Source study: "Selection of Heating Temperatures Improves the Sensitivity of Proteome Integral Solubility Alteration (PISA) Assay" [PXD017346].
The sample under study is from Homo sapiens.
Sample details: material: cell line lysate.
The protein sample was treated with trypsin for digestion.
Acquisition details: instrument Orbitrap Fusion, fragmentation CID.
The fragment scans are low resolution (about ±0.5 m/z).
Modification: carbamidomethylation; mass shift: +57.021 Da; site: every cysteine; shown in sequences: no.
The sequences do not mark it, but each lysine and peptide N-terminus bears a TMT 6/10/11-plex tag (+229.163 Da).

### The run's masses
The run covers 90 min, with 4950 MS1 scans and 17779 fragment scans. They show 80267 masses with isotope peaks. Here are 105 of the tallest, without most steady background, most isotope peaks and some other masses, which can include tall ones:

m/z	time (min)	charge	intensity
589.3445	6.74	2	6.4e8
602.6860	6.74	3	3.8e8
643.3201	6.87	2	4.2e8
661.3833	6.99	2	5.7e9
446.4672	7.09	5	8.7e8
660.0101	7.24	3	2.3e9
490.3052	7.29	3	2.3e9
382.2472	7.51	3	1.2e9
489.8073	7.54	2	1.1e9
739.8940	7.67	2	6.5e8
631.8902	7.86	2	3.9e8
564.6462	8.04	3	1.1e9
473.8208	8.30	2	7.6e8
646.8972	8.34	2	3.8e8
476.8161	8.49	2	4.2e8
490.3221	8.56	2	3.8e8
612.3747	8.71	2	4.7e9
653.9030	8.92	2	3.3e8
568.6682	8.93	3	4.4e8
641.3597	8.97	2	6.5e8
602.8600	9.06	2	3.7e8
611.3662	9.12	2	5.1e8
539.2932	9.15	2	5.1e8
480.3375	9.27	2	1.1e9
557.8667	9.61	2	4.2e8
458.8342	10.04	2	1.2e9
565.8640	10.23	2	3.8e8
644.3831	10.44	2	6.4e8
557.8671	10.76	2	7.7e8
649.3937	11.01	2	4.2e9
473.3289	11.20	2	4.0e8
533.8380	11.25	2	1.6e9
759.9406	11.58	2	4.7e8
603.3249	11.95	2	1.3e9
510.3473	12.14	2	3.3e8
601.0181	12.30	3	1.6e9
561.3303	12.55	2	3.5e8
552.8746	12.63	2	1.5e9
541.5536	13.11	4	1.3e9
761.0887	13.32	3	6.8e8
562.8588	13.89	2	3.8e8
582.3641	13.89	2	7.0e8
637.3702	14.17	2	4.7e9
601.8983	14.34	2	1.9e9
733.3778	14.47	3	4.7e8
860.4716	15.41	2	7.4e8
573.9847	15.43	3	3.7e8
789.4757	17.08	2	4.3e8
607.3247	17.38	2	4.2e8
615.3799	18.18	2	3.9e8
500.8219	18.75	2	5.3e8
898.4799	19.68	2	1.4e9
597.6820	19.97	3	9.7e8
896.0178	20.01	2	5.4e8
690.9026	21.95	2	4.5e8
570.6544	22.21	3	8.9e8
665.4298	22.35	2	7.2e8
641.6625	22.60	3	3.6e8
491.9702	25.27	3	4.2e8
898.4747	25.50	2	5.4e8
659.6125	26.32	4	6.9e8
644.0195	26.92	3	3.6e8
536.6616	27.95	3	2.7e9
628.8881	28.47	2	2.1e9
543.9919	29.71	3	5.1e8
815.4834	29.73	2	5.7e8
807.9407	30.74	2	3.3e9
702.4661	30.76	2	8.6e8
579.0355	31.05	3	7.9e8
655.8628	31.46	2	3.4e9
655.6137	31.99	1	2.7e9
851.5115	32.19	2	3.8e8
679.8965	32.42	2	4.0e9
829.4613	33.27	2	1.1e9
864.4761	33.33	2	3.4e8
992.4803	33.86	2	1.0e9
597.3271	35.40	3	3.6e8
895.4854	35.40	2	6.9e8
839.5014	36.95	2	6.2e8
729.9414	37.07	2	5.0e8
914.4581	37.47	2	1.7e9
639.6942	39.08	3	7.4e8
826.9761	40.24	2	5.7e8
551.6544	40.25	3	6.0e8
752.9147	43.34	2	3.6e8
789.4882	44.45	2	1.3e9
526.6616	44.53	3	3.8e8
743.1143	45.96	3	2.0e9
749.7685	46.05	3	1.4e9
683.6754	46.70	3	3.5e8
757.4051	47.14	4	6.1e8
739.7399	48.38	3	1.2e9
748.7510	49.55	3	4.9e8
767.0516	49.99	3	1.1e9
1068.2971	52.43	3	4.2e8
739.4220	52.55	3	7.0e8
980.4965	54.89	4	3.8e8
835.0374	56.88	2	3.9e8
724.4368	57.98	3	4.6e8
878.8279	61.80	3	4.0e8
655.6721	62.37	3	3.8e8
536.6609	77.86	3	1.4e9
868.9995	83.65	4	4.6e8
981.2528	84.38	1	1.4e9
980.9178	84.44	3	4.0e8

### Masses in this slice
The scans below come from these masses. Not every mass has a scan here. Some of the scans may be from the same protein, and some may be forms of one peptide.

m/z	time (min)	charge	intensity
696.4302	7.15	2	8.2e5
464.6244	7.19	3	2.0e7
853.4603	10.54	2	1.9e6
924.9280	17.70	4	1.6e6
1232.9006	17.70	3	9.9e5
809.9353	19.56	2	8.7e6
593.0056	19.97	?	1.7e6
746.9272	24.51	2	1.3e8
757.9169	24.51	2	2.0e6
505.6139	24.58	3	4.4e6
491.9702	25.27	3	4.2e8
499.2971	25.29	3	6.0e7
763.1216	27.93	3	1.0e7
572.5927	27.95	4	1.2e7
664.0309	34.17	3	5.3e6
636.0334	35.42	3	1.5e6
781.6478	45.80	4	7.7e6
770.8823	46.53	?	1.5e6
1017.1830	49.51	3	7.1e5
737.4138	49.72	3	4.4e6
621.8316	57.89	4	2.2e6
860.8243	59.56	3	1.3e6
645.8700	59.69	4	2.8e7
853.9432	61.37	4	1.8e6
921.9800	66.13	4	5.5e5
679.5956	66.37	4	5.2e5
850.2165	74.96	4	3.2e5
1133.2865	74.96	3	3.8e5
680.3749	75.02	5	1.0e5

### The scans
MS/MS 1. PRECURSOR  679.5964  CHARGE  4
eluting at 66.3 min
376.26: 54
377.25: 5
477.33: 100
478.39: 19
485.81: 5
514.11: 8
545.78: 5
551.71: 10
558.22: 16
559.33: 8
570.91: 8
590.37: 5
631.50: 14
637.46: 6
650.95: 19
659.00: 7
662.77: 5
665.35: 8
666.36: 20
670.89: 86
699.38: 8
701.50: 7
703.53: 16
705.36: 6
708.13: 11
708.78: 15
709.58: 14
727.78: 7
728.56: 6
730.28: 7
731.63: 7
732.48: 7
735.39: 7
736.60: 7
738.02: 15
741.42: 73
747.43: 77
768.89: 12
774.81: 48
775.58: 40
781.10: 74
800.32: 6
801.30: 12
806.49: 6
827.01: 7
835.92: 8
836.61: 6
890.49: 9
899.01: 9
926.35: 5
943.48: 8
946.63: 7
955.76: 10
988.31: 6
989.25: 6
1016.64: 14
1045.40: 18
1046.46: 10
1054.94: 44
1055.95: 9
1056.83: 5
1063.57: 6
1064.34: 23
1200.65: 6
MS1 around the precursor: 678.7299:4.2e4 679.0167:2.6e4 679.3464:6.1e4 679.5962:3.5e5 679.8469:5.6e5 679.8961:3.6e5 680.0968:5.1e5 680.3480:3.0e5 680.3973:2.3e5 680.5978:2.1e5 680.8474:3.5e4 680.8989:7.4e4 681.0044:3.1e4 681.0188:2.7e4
Fragment matches: none
Top hit: none found

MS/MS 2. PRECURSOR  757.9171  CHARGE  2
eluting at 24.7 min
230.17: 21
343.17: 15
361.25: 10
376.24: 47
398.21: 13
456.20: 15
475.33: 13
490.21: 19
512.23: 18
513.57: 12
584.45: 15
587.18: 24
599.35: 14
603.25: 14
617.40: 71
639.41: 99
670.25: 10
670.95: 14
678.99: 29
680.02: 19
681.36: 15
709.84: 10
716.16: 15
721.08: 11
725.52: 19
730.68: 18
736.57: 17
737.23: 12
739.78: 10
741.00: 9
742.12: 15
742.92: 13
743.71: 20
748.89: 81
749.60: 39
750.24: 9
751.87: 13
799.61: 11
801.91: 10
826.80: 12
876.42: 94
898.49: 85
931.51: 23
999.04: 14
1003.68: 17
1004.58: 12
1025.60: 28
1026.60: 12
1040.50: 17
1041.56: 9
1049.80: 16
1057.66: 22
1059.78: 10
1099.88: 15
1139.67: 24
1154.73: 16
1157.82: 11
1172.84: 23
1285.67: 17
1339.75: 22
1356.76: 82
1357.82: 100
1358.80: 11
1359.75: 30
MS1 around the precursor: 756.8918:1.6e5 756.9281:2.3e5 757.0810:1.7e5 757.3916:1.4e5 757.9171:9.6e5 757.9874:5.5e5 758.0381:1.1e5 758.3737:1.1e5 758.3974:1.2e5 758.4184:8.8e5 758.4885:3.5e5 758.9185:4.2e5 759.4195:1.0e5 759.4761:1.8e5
Fragment matches: none
Top hit: not identified

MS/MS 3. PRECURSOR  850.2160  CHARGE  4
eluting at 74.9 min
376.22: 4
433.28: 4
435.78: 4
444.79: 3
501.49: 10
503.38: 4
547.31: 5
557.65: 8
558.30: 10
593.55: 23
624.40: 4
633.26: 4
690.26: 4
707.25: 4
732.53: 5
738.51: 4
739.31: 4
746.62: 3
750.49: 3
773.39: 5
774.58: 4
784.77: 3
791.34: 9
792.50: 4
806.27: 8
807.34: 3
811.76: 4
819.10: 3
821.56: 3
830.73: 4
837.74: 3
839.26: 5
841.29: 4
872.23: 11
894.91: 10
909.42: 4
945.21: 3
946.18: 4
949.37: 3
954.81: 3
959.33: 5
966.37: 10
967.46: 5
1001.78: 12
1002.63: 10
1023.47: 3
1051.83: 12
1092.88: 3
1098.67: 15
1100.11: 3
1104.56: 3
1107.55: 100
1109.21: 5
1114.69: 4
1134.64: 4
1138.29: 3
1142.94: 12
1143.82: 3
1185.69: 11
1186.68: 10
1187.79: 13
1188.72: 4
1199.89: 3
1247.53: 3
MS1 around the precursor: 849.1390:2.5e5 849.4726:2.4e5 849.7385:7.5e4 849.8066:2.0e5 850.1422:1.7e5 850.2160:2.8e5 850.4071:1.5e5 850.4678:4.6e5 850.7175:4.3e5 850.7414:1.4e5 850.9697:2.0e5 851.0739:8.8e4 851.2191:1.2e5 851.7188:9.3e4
Fragment matches: 376.22 is y1 | 433.28 is y2 | 501.49 is b7++ | 547.31 is y3 | 593.55 is b9++ | 690.26 is b4 | 773.39 is b5-H2O | 791.34 is b5 | 792.50 is b5 iso1 | 806.27 is b13++ | 894.91 is y15++ or b15-H2O++ | 909.42 is y6 | 966.37 is y7 | 967.46 is y7 iso1 | 1107.55 is y19++ | 1114.69 is b8 | 1142.94 is y20++ | 1185.69 is b9 | 1186.68 is b9 iso1
Top hit: IEAFTPLLAPAQEPVTLLGQIGCDSNGK [99%]
Protein: DNA polymerase alpha subunit B (POLA2, Q14181)

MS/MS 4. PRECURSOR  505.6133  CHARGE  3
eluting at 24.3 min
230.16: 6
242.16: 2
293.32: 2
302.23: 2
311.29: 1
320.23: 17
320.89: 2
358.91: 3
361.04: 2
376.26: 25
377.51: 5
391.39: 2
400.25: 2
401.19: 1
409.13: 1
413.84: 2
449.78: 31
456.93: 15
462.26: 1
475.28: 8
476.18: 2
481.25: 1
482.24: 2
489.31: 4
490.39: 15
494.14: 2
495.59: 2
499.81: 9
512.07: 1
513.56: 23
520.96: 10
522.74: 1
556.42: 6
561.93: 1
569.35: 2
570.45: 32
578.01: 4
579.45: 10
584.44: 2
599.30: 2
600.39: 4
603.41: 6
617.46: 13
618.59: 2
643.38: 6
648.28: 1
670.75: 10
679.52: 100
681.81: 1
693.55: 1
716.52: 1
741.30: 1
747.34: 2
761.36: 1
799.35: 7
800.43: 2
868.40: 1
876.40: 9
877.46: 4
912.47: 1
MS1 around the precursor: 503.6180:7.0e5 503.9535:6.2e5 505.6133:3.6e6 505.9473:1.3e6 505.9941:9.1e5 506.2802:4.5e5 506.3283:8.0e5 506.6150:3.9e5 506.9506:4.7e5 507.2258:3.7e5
Fragment matches: 376.26 is y1 | 449.78 is b6++ | 489.31 is y2 | 490.39 is b2 | 499.81 is p-H2O+++ | 513.56 is y7++ or b7++ | 570.45 is b8++ | 578.01 is y8++ | 600.39 is y3-NH3 | 617.46 is y3 | 618.59 is y3 iso1
Top hit: MESALDQLK + a sodium ion in place of a proton (+21.982 Da) (site open) [90%]
Protein: Transaldolase (TALDO1, P37837)

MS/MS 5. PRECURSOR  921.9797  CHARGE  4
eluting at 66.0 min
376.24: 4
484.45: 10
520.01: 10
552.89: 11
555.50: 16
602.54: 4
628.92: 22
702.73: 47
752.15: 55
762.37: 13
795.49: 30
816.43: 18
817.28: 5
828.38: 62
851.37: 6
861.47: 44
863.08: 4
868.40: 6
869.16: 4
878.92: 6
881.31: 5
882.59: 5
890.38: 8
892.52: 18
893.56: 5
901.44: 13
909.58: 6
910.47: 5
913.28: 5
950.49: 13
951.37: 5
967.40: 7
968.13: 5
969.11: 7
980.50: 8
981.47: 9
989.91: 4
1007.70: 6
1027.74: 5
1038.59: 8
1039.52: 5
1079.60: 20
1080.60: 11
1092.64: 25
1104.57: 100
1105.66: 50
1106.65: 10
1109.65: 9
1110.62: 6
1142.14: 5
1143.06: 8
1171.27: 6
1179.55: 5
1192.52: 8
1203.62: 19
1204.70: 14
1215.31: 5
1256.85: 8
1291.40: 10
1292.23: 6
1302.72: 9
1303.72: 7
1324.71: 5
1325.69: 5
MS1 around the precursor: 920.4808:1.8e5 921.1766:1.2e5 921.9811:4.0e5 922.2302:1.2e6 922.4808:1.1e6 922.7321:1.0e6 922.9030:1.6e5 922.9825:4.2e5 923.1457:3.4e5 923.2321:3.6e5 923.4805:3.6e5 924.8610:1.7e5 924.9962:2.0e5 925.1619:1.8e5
Fragment matches: 484.45 is b7++ | 520.01 is b8++ | 552.89 is y10++ | 555.50 is b9++ | 628.92 is b10++ | 752.15 is b12++ | 795.49 is y7 | 816.43 is b13++ | 868.40 is b6 | 892.52 is y8 | 893.56 is y8 iso1 | 950.49 is b7-NH3 | 951.37 is b7-NH3 iso1 | 1027.74 is y20++ | 1038.59 is b8 | 1039.52 is b8 iso1 | 1104.57 is y10 | 1105.66 is y10 iso1 | 1109.65 is b9 | 1110.62 is b9 iso1 | 1143.06 is b20++ | 1203.62 is y11 | 1204.70 is y11 iso1 | 1215.31 is y23++ | 1256.85 is b10 | 1291.40 is b23++ | 1302.72 is y12 | 1303.72 is y12 iso1
Top hit: ALQDPNVAAFM[Oxidation]VEPIQGEAGVVVPDPGYLMGVR [90%]
Protein: Ornithine aminotransferase, mitochondrial (OAT, P04181)

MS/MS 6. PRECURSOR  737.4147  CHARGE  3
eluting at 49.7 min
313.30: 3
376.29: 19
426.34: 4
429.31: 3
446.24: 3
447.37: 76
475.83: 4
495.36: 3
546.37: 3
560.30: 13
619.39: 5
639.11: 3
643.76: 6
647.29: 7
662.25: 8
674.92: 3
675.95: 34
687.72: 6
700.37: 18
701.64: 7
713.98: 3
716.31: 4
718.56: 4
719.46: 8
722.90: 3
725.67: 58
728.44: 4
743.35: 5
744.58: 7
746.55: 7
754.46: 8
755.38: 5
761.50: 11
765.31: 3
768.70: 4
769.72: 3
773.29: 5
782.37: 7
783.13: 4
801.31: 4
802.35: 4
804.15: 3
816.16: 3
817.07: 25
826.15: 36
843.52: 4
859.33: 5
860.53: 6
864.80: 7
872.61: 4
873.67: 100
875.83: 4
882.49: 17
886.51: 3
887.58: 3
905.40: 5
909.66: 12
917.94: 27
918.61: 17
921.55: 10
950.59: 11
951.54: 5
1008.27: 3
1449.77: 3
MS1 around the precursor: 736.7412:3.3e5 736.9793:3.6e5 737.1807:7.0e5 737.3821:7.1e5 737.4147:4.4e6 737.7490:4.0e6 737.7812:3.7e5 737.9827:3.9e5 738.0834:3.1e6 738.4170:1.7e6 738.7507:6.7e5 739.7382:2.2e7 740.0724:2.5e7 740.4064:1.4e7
Fragment matches: 376.29 is y1 | 429.31 is y2-H2O | 447.37 is y2 | 560.30 is y3 | 619.39 is b9++ | 675.95 is b10++ | 725.67 is b11++ | 761.50 is y5 | 765.31 is b4 | 817.07 is b13-H2O++ | 826.15 is b13++ | 843.52 is y6-NH3 | 860.53 is y6 | 873.67 is b14-H2O++ | 882.49 is b14++ | 917.94 is b15++ | 921.55 is b6 | 1449.77 is b11
Top hit: LCDFGVSTQLVNSIAK [99%]
Protein: Dual specificity mitogen-activated protein kinase kinase 5 (MAP2K5, Q13163)

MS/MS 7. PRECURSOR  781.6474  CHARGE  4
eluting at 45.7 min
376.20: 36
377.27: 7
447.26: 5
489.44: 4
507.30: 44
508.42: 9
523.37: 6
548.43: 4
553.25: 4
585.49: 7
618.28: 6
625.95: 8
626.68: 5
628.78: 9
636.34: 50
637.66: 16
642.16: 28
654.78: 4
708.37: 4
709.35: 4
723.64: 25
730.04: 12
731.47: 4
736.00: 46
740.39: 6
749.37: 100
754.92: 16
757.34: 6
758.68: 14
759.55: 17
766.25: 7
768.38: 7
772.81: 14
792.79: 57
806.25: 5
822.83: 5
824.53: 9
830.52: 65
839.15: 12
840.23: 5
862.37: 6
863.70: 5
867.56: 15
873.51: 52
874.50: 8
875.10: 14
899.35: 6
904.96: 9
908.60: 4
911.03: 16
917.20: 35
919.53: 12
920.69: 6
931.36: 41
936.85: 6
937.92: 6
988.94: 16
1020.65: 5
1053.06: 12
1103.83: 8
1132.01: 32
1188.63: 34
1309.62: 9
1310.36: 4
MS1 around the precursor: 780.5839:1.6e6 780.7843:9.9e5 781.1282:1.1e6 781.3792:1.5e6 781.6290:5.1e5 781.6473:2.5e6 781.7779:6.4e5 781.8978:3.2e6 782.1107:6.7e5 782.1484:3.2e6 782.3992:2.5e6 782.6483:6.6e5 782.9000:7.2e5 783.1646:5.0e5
Fragment matches: 376.20 is y1 | 377.27 is y1 iso1 | 507.30 is y2 | 508.42 is y2 iso1 | 585.49 is b9++ | 618.28 is y3-H2O | 636.34 is y3 | 642.16 is b10++ | 723.64 is b11++ | 731.47 is y4-H2O | 749.37 is y4 | 758.68 is b12++ | 839.15 is b13++ | 862.37 is y5 | 919.53 is y6 | 920.69 is y6 iso1 | 931.36 is b15++ | 988.94 is b16++ | 1020.65 is y7 | 1132.01 is b19++ | 1309.62 is b22++
Top hit: TAANGHCIDIYACALDQTGLLEMK [99%]
Protein: Protein transport protein Sec23B (SEC23B, Q15437)

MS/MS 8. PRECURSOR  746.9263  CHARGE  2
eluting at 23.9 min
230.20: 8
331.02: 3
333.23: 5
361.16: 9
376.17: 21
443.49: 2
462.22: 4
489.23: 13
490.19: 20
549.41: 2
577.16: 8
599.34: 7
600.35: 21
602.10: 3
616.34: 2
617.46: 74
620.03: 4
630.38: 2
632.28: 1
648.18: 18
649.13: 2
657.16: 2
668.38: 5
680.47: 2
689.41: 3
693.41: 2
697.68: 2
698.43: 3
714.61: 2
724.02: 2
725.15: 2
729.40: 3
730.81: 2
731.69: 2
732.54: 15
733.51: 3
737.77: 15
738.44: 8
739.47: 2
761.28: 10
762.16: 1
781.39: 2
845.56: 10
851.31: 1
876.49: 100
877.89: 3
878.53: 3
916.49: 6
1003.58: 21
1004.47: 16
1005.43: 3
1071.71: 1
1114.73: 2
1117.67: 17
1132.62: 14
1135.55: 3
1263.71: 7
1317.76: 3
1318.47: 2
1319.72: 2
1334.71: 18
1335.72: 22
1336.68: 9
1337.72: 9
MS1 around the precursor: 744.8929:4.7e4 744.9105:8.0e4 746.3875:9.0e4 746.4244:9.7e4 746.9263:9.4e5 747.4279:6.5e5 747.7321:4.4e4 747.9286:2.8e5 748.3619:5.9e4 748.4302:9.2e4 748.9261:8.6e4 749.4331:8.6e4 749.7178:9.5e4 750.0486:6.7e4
Against scan 4, the neutral mass is about 21.98 Da lighter. Shared peaks include that scan's b2, y1, y2 and y3.
Fragment matches: 333.23 is a1 | 361.16 is b1 | 376.17 is y1 | 462.22 is a2 | 489.23 is y2 | 490.19 is b2 | 577.16 is b3 | 599.34 is y3-H2O | 600.35 is y3-NH3 | 617.46 is y3 | 648.18 is b4 | 649.13 is b4 iso1 | 732.54 is y4 | 733.51 is y4 iso1 | 737.77 is p-H2O++ | 761.28 is b5 | 762.16 is b5 iso1 | 845.56 is y5 | 876.49 is b6 | 916.49 is y6 | 1003.58 is y7 | 1114.73 is y8-H2O | 1117.67 is b8 | 1132.62 is y8
Top hit: MESALDQLK [99%]
Protein: Transaldolase (TALDO1, P37837)

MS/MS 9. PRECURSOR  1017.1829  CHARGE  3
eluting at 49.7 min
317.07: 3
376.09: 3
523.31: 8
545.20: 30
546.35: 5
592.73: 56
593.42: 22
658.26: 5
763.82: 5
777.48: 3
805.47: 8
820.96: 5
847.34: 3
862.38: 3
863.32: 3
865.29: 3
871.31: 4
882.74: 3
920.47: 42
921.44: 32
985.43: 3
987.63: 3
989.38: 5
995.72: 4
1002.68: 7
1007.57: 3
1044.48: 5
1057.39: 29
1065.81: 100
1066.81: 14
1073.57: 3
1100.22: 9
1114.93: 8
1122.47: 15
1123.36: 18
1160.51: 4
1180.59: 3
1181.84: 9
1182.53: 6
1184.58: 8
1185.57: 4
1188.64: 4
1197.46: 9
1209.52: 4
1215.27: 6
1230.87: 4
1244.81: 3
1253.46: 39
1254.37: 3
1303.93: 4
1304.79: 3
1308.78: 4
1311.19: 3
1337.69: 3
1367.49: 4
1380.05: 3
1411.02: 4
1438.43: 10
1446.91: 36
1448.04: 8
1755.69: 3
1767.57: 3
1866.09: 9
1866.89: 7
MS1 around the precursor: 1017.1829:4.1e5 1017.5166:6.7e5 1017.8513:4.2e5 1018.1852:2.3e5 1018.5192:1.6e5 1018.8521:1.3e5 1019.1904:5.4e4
Fragment matches: 317.07 is b1 | 523.31 is y2 | 545.20 is b3 | 546.35 is b3 iso1 | 592.73 is y7++ | 658.26 is b4 | 763.82 is y10++ | 777.48 is a5 | 805.47 is b5 | 820.96 is y11++ | 862.38 is y12-H2O++ | 871.31 is y12++ | 920.47 is b6 | 921.44 is b6 iso1 | 985.43 is y14++ | 1065.81 is y15++ | 1123.36 is y16++ | 1184.58 is y7 | 1185.57 is y7 iso1 | 1209.52 is b8 | 1253.46 is y18++ | 1337.69 is b20++
Top hit: SLDLFN[Deamidated]CEVTNLNDYRENVFK [99%]
Protein: Acidic leucine-rich nuclear phosphoprotein 32 family member A (ANP32A, P39687)

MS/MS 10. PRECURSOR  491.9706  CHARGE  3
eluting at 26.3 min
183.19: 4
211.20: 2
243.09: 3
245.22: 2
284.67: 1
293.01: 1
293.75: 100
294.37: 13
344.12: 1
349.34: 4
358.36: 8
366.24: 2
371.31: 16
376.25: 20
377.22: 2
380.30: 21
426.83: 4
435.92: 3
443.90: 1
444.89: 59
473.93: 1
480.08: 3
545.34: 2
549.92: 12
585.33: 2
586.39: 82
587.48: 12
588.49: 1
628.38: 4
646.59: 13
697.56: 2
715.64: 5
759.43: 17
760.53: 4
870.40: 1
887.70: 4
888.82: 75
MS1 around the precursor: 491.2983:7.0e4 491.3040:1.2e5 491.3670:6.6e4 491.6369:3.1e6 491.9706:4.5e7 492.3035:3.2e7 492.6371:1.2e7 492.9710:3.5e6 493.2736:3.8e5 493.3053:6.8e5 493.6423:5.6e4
Fragment matches: 293.75 is y3++ | 349.34 is y4-H2O++ | 358.36 is y4++ | 371.31 is b5-H2O++ | 376.25 is y1 | 377.22 is y1 iso1 | 380.30 is b5++ | 435.92 is b6-H2O++ | 444.89 is b6++ | 545.34 is b3 | 549.92 is b8++ | 586.39 is y3 | 587.48 is y3 iso1 | 628.38 is b4-H2O | 715.64 is y4 | 759.43 is b5 | 760.53 is b5 iso1
Top hit: DISTLEPLK [80%]; DLSTIEPLK [15%]
Protein: Acidic leucine-rich nuclear phosphoprotein 32 family member A (ANP32A, P39687) (or a close relative)

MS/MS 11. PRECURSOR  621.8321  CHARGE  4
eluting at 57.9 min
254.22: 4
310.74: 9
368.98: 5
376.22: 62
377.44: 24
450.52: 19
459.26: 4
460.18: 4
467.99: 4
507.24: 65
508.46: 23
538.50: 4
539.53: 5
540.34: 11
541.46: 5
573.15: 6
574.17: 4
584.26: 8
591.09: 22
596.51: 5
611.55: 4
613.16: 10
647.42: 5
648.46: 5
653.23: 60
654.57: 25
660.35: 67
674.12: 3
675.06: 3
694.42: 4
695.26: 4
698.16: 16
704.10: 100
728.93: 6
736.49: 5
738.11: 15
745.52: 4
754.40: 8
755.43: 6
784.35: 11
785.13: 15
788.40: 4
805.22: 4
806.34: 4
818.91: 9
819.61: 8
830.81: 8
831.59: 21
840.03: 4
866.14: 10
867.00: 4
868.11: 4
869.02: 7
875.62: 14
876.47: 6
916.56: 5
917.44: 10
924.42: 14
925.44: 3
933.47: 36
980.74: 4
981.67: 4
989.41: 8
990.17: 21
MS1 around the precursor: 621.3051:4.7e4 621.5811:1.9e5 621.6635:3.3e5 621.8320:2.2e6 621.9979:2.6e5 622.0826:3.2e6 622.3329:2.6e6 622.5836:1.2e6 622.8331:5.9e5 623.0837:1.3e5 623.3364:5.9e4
Fragment matches: 310.74 is y3++ | 376.22 is y1 | 507.24 is y2 | 540.34 is b4 or y7++ | 647.42 is y9++ | 653.23 is b10++ or b5 | 704.10 is y10++ | 736.49 is b6-H2O | 738.11 is b12-H2O++ | 754.40 is b6 | 784.35 is y11++ | 788.40 is y5-H2O | 866.14 is y12++ | 916.56 is y13++ | 917.44 is b7 | 924.42 is b15-H2O++ or b15-NH3++ | 989.41 is b16++
Top hit: PGGVLTYCNLTSWGELMK [99%]
Protein: Guanidinoacetate N-methyltransferase (GAMT, Q14353)

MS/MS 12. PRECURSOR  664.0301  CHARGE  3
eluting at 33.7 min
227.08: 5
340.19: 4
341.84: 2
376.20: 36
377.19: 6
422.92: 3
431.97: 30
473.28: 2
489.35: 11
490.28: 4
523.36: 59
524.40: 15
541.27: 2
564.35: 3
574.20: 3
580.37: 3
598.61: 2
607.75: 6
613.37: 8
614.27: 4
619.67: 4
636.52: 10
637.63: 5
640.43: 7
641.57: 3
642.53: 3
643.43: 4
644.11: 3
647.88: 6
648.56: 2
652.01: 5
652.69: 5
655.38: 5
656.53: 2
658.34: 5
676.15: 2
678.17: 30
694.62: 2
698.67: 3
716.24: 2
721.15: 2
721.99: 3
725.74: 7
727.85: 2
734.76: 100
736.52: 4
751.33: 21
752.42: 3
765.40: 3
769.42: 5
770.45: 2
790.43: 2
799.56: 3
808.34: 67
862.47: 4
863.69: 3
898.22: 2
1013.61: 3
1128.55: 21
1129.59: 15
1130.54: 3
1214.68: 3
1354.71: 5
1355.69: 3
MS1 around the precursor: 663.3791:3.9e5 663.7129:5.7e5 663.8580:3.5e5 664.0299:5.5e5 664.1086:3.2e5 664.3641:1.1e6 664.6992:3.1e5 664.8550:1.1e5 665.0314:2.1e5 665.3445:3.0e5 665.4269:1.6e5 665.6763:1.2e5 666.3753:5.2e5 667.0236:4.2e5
Fragment matches: 376.20 is y1 | 377.19 is y1 iso1 | 431.97 is y5++ | 489.35 is y6++ | 523.36 is y2 | 524.40 is y2 iso1 | 541.27 is b3 | 613.37 is b9++ | 636.52 is y3 | 637.63 is y3 iso1 | 640.43 is b4 | 641.57 is b4 iso1 | 678.17 is b10++ | 734.76 is b11++ | 751.33 is b5-H2O | 752.42 is b5-H2O iso1 | 765.40 is y4 | 769.42 is b5 | 770.45 is b5 iso1 | 808.34 is b12++ | 862.47 is y5 | 1013.61 is b7 | 1128.55 is b8 | 1129.59 is b8 iso1 | 1354.71 is b10 | 1355.69 is b10 iso1
Top hit: PTIVEEDDPELFK [99%]
Protein: DnaJ homolog subfamily C member 8 (DNAJC8, O75937)

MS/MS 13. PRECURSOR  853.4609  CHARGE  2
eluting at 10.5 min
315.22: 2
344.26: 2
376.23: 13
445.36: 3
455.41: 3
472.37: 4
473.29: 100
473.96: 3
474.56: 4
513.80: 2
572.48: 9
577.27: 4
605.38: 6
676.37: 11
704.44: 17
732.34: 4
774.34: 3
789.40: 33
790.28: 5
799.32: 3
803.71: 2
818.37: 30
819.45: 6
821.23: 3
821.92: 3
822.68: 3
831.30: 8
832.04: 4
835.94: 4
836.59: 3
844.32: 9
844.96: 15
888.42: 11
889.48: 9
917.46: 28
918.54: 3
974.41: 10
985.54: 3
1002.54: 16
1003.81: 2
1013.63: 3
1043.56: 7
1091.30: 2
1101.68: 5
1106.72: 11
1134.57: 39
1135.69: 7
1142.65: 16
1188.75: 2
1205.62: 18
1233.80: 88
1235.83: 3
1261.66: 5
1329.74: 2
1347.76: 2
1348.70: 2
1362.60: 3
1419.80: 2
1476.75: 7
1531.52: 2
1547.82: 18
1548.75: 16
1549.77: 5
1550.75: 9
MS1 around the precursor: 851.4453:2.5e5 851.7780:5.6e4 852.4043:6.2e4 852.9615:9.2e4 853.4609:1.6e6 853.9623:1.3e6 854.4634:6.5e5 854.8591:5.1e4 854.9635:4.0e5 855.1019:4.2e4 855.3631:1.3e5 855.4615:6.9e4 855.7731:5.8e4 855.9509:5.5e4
Fragment matches: 344.26 is b2 | 376.23 is y1 | 445.36 is b3 | 473.29 is y2 | 572.48 is y3 | 577.27 is a4 | 605.38 is b4 | 676.37 is a5 | 704.44 is b5 | 732.34 is y4 | 789.40 is y5 | 790.28 is y5 iso1 | 818.37 is b6 | 819.45 is b6 iso1 | 844.32 is p-H2O++ | 888.42 is y6 | 917.46 is b7 | 918.54 is b7 iso1 | 974.41 is b8 | 985.54 is y7-NH3 | 1002.54 is y7 | 1101.68 is y8 | 1134.57 is b9 | 1135.69 is b9 iso1 | 1205.62 is a10 | 1261.66 is y9 | 1362.60 is y10 | 1419.80 is y11
Top hit: GGTCVNVGCVPK [99%]
Protein: Glutathione reductase, mitochondrial (GSR, P00390)

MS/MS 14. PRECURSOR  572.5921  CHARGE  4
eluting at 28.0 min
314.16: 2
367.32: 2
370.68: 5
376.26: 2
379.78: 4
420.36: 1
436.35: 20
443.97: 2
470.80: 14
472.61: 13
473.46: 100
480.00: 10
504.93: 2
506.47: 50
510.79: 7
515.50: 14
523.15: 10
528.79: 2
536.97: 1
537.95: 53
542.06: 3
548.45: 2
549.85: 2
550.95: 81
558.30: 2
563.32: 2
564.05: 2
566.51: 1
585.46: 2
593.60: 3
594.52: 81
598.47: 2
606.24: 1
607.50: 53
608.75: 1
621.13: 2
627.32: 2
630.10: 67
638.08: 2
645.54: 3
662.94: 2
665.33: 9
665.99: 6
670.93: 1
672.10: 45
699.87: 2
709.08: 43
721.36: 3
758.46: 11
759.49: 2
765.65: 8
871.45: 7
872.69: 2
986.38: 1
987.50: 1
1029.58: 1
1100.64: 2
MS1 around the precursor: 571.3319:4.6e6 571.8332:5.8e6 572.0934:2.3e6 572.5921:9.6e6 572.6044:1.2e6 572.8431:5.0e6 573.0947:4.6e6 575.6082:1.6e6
Fragment matches: 376.26 is y1 | 379.78 is b5++ | 436.35 is b6++ | 470.80 is b7-H2O++ | 480.00 is b7++ | 506.47 is b8-H2O++ | 510.79 is y10+++ | 515.50 is b8++ | 537.95 is y5++ | 550.95 is b9++ | 594.52 is y6++ | 607.50 is b10++ | 627.32 is b4-H2O | 630.10 is y7++ | 645.54 is b4 | 665.33 is y8++ | 672.10 is b11++ | 709.08 is y9++ | 758.46 is b5 | 759.49 is b5 iso1 | 765.65 is y10++ | 871.45 is b6
Top hit: EAQSLISAAIEPDKK [99%]
Protein: Serine/arginine-rich splicing factor 11 (SRSF11, Q05519)

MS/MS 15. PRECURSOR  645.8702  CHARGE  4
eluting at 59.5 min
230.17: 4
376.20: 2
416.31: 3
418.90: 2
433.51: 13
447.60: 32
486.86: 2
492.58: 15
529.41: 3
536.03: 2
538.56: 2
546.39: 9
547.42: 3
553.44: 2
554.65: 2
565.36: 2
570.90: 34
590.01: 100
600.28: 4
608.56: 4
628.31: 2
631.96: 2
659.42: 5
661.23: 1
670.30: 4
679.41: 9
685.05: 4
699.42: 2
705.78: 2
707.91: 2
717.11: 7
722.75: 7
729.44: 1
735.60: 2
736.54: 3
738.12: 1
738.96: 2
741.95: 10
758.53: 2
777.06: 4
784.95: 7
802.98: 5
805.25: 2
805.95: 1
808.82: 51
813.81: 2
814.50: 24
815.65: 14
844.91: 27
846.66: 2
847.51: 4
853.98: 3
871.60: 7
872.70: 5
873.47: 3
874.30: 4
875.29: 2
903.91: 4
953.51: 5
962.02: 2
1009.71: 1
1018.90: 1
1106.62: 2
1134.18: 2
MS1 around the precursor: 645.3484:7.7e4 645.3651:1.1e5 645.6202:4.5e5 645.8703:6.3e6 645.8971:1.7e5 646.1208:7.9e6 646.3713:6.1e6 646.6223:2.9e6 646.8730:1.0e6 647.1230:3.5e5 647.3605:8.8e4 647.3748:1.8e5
Fragment matches: 492.58 is y11+++ | 546.39 is y3 | 547.42 is y3 iso1 | 590.01 is y13+++ | 600.28 is b3 | 659.42 is y4 | 814.50 is b5 | 815.65 is b5 iso1 | 871.60 is y6 | 872.70 is y6 iso1
Top hit: WLAVDYENVRPDIVLLGK + a sodium ion in place of a proton (+21.982 Da) (site open) [90%]
Protein: Ornithine aminotransferase, mitochondrial (OAT, P04181)

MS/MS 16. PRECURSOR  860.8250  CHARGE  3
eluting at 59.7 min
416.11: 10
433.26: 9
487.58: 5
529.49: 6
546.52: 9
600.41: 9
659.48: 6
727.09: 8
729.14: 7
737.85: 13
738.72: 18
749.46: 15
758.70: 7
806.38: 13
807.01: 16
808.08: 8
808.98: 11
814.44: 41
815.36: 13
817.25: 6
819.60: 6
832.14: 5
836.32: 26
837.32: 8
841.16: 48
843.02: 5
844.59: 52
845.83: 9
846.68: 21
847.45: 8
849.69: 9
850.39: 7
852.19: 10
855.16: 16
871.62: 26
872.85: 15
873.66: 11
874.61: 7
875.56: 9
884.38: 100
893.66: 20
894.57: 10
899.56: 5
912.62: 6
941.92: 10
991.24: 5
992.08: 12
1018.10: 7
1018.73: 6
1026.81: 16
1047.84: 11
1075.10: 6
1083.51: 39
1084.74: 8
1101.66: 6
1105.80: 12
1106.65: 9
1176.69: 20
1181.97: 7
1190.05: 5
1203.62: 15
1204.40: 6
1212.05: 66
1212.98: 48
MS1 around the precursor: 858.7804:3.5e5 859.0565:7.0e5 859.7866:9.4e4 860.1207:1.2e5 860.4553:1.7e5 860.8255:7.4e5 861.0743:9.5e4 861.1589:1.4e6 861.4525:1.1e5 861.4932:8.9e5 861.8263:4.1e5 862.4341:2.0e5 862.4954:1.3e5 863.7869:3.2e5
Same neutral mass as scan 15, in a different charge state and at about the same time. Recurring here: that scan's b3, b5, y3, y4 and y6.
Fragment matches: 416.11 is b1 | 433.26 is y2 | 546.52 is y3 | 600.41 is b3 | 659.48 is y4 | 737.85 is y11++ | 738.72 is b10++ | 758.70 is y5 | 814.44 is b5 | 815.36 is b5 iso1 | 871.62 is y6 | 884.38 is y13++ | 941.92 is y14++ | 991.24 is y15++ | 1026.81 is y16++ | 1083.51 is y17++ | 1105.80 is y8 | 1203.62 is b8-NH3
Top hit: WLAVDYENVRPDIVLLGK, carrying a sodium ion in place of a proton (+21.982 Da) at an undetermined site [90%]
Protein: Ornithine aminotransferase, mitochondrial (OAT, P04181)

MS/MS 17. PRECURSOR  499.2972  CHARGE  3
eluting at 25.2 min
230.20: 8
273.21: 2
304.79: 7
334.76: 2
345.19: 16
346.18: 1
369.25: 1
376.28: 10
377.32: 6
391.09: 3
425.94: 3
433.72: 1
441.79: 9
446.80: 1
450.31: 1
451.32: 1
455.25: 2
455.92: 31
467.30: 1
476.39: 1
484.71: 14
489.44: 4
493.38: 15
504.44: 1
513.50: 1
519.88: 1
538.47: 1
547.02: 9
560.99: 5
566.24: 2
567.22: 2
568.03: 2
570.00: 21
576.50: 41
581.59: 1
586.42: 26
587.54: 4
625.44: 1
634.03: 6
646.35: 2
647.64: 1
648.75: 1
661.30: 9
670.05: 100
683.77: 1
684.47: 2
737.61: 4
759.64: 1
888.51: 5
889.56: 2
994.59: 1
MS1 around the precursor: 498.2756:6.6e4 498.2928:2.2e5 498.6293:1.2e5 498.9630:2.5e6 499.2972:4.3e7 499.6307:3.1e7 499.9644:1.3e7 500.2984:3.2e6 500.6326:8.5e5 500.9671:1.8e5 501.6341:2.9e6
Fragment matches: 345.19 is b1 | 376.28 is y1 | 425.94 is y5++ | 455.92 is b6++ | 489.44 is y2 | 493.38 is p-H2O+++ | 560.99 is b8++ | 576.50 is y8++ | 586.42 is y3 | 587.54 is y3 iso1 | 646.35 is b4 | 737.61 is y4
Top hit: DLSTIEPLK plus a sodium ion in place of a proton (+21.982 Da), site not determined [85%]
Protein: Acidic leucine-rich nuclear phosphoprotein 32 family member A (ANP32A, P39687) (or a close relative)

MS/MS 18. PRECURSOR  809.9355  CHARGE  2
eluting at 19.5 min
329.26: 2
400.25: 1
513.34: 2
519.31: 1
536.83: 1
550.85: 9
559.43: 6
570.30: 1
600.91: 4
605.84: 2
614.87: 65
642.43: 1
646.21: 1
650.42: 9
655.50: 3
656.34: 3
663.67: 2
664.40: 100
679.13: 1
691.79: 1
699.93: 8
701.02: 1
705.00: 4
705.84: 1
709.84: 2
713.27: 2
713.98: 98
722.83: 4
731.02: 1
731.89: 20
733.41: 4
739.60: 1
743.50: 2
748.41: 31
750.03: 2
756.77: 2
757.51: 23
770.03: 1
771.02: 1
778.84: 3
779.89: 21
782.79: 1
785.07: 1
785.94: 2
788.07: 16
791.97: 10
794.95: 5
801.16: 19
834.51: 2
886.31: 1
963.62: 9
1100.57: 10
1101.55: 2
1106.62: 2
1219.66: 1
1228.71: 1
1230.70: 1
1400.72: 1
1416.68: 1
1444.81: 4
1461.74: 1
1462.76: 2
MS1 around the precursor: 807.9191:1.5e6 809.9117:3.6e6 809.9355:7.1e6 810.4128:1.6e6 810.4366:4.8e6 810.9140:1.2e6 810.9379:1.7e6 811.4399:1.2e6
Fragment matches: 550.85 is b8++ | 614.87 is b9++ | 656.34 is y6 | 664.40 is b10++ | 713.98 is b11++ | 733.41 is b5 | 748.41 is b12-H2O++ | 757.51 is b12++ | 801.16 is p-H2O++ | 834.51 is b6 | 963.62 is b7 | 1100.57 is b8 | 1101.55 is b8 iso1
Top hit: GILGYTEHQVVSS [99%]
Protein: Glyceraldehyde-3-phosphate dehydrogenase (GAPDH, P04406)

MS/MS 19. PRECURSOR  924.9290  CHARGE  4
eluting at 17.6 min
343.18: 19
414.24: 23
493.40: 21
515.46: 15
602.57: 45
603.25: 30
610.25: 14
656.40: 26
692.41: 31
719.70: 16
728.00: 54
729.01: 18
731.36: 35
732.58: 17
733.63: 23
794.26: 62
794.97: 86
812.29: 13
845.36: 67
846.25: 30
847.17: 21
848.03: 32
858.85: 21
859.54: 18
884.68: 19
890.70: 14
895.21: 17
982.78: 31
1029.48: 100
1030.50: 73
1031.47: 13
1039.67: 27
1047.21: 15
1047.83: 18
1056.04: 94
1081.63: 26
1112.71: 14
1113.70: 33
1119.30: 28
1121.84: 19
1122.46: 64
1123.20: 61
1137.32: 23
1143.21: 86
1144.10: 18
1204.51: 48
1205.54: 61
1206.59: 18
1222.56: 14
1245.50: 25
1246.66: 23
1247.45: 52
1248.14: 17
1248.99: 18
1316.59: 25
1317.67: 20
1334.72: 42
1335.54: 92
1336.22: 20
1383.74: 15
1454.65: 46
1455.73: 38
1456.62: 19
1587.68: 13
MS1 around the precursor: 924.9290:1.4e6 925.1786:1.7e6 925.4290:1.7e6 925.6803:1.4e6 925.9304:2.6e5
Fragment matches: 343.18 is y3 | 414.24 is y4 | 515.46 is b7++ | 728.00 is b11++ | 731.36 is y7 or b4 | 794.26 is y15++ | 845.36 is b5 | 846.25 is b5 iso1 | 858.85 is y16++ | 1029.48 is b7 | 1030.50 is b7 iso1 | 1122.46 is y22++ | 1204.51 is y11 | 1247.45 is b22++ | 1334.72 is y26++ | 1383.74 is b10 | 1454.65 is b11 | 1455.73 is b11 iso1 | 1587.68 is y15
Top hit: VSWENPSPQEAPAAESAEPSQAPCSETSEAAPR [90%]
Protein: Pleckstrin homology domain-containing family O member 2 (PLEKHO2, Q8TD55)

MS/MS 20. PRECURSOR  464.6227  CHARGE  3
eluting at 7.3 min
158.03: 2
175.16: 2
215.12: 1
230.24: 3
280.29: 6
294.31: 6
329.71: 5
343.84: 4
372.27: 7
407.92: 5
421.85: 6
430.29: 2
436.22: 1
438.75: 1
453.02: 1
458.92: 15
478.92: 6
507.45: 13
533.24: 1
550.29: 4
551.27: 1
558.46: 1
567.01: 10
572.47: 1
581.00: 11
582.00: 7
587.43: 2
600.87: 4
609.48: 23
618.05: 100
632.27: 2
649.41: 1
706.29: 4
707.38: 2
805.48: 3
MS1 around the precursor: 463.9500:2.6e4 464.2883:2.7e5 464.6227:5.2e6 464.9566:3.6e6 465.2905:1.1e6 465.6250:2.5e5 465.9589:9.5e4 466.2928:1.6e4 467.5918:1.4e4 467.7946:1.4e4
Fragment matches: 158.03 is y1-NH3 | 175.16 is y1 | 294.31 is b1++ | 343.84 is b2++ | 372.27 is b3++ | 421.85 is b4++ | 436.22 is y4 | 458.92 is p-H2O+++ | 478.92 is b5++ | 507.45 is b6++ | 550.29 is y5 | 551.27 is y5 iso1 | 581.00 is b7++ | 587.43 is b1 | 609.48 is b8++ | 706.29 is y7 | 707.38 is y7 iso1 | 805.48 is y8
Top hit: KVGVNGFGR [99%]
Protein: Glyceraldehyde-3-phosphate dehydrogenase (GAPDH, P04406)

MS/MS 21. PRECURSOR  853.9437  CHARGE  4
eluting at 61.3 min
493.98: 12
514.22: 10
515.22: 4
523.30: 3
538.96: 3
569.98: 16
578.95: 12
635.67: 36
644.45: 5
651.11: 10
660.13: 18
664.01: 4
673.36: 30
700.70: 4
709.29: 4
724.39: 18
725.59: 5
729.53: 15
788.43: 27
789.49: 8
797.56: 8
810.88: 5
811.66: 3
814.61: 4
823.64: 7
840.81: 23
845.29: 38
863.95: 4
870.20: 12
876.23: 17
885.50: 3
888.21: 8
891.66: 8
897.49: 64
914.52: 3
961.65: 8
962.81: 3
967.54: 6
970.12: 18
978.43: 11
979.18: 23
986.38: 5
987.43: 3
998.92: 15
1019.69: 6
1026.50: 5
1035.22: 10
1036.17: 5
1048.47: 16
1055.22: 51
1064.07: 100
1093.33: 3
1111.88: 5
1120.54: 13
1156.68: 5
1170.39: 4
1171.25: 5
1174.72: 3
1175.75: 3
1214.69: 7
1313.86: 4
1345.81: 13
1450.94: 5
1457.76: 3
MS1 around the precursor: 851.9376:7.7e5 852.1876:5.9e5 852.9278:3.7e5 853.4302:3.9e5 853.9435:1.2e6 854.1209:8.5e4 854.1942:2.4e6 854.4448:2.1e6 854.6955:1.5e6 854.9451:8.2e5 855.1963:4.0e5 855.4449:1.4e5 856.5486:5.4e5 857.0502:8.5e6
Fragment matches: 493.98 is b7++ | 514.22 is y5 | 515.22 is y5 iso1 | 538.96 is y10++ | 660.13 is y12++ | 673.36 is b4 | 724.39 is y7 | 725.59 is y7 iso1 | 729.53 is b12++ | 788.43 is b5 | 789.49 is b5 iso1 | 823.64 is y15++ | 885.50 is b6 | 978.43 is y17++ | 986.38 is b7 | 987.43 is b7 iso1 | 998.92 is b16++ | 1035.22 is y18++ | 1048.47 is b17++ | 1120.54 is y20++ | 1174.72 is b9 | 1457.76 is b12
Top hit: ICGLDPTSTLGIYFEVVNQHNTPIPQGGR [99%]
Protein: Protein transport protein Sec23B (SEC23B, Q15437)

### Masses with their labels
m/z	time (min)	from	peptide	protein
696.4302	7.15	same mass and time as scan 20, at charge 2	KVGVNGFGR	GAPDH
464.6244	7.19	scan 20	KVGVNGFGR	GAPDH
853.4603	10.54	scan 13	GGTCVNVGCVPK	GSR
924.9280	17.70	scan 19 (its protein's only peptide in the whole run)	VSWENPSPQEAPAAESAEPSQAPCSETSEAAPR	PLEKHO2 (rests on one peptide)
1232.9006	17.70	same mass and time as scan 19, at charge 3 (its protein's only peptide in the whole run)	VSWENPSPQEAPAAESAEPSQAPCSETSEAAPR	PLEKHO2 (rests on one peptide)
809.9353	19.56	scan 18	GILGYTEHQVVSS	GAPDH
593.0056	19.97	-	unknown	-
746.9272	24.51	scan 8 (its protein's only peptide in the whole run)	MESALDQLK	TALDO1 (rests on one peptide)
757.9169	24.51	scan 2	unknown	-
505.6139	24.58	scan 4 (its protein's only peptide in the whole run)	MESALDQLK, carrying a sodium ion in place of a proton (+21.982 Da) at an undetermined site	TALDO1 (rests on one peptide)
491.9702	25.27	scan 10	DISTLEPLK (I or L uncertain)	ANP32A (or a close relative)
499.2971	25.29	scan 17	DLSTIEPLK and a sodium ion in place of a proton (+21.982 Da), position not fixed by the fragments	ANP32A (or a close relative)
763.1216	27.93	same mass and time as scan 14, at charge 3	EAQSLISAAIEPDKK	SRSF11
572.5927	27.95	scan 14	EAQSLISAAIEPDKK	SRSF11
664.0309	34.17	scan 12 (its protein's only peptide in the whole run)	PTIVEEDDPELFK	DNAJC8 (rests on one peptide)
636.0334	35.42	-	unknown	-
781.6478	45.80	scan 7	TAANGHCIDIYACALDQTGLLEMK	SEC23B
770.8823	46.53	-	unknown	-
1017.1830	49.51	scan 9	SLDLFN[Deamidated]CEVTNLNDYRENVFK	ANP32A
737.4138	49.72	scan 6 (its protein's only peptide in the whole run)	LCDFGVSTQLVNSIAK	MAP2K5 (rests on one peptide)
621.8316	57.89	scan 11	PGGVLTYCNLTSWGELMK	GAMT
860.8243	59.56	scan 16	WLAVDYENVRPDIVLLGK with a sodium ion in place of a proton (+21.982 Da); the site is not settled	OAT
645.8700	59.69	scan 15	WLAVDYENVRPDIVLLGK with a sodium ion in place of a proton (+21.982 Da) (unlocalised)	OAT
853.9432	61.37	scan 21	ICGLDPTSTLGIYFEVVNQHNTPIPQGGR	SEC23B
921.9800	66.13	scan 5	ALQDPNVAAFM[Oxidation]VEPIQGEAGVVVPDPGYLMGVR	OAT
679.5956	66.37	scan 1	unknown	-
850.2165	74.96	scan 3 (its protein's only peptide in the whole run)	IEAFTPLLAPAQEPVTLLGQIGCDSNGK	POLA2 (rests on one peptide)
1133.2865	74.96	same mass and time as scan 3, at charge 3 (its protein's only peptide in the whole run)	IEAFTPLLAPAQEPVTLLGQIGCDSNGK	POLA2 (rests on one peptide)
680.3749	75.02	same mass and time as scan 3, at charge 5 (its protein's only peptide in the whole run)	IEAFTPLLAPAQEPVTLLGQIGCDSNGK	POLA2 (rests on one peptide)

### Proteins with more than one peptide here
- Scans 5, 15 and 16: 2 peptides of Ornithine aminotransferase, mitochondrial (OAT, P04181). These scans cover residues 218-250 and 275-292 of its 439 residues.
- Scans 7 and 21: 2 peptides of Protein transport protein Sec23B (SEC23B, Q15437). These scans cover residues 340-363 and 450-478 of its 767 residues.
- Scans 9, 10 and 17: 3 peptides of Acidic leucine-rich nuclear phosphoprotein 32 family member A (ANP32A, P39687). These scans cover residues 102-110 and 117-137 of its 249 residues. 2 of the peptides could also come from a close relative.
- Scans 18 and 20: 2 peptides of Glyceraldehyde-3-phosphate dehydrogenase (GAPDH, P04406). These scans cover residues 5-13 and 272-284 of its 335 residues.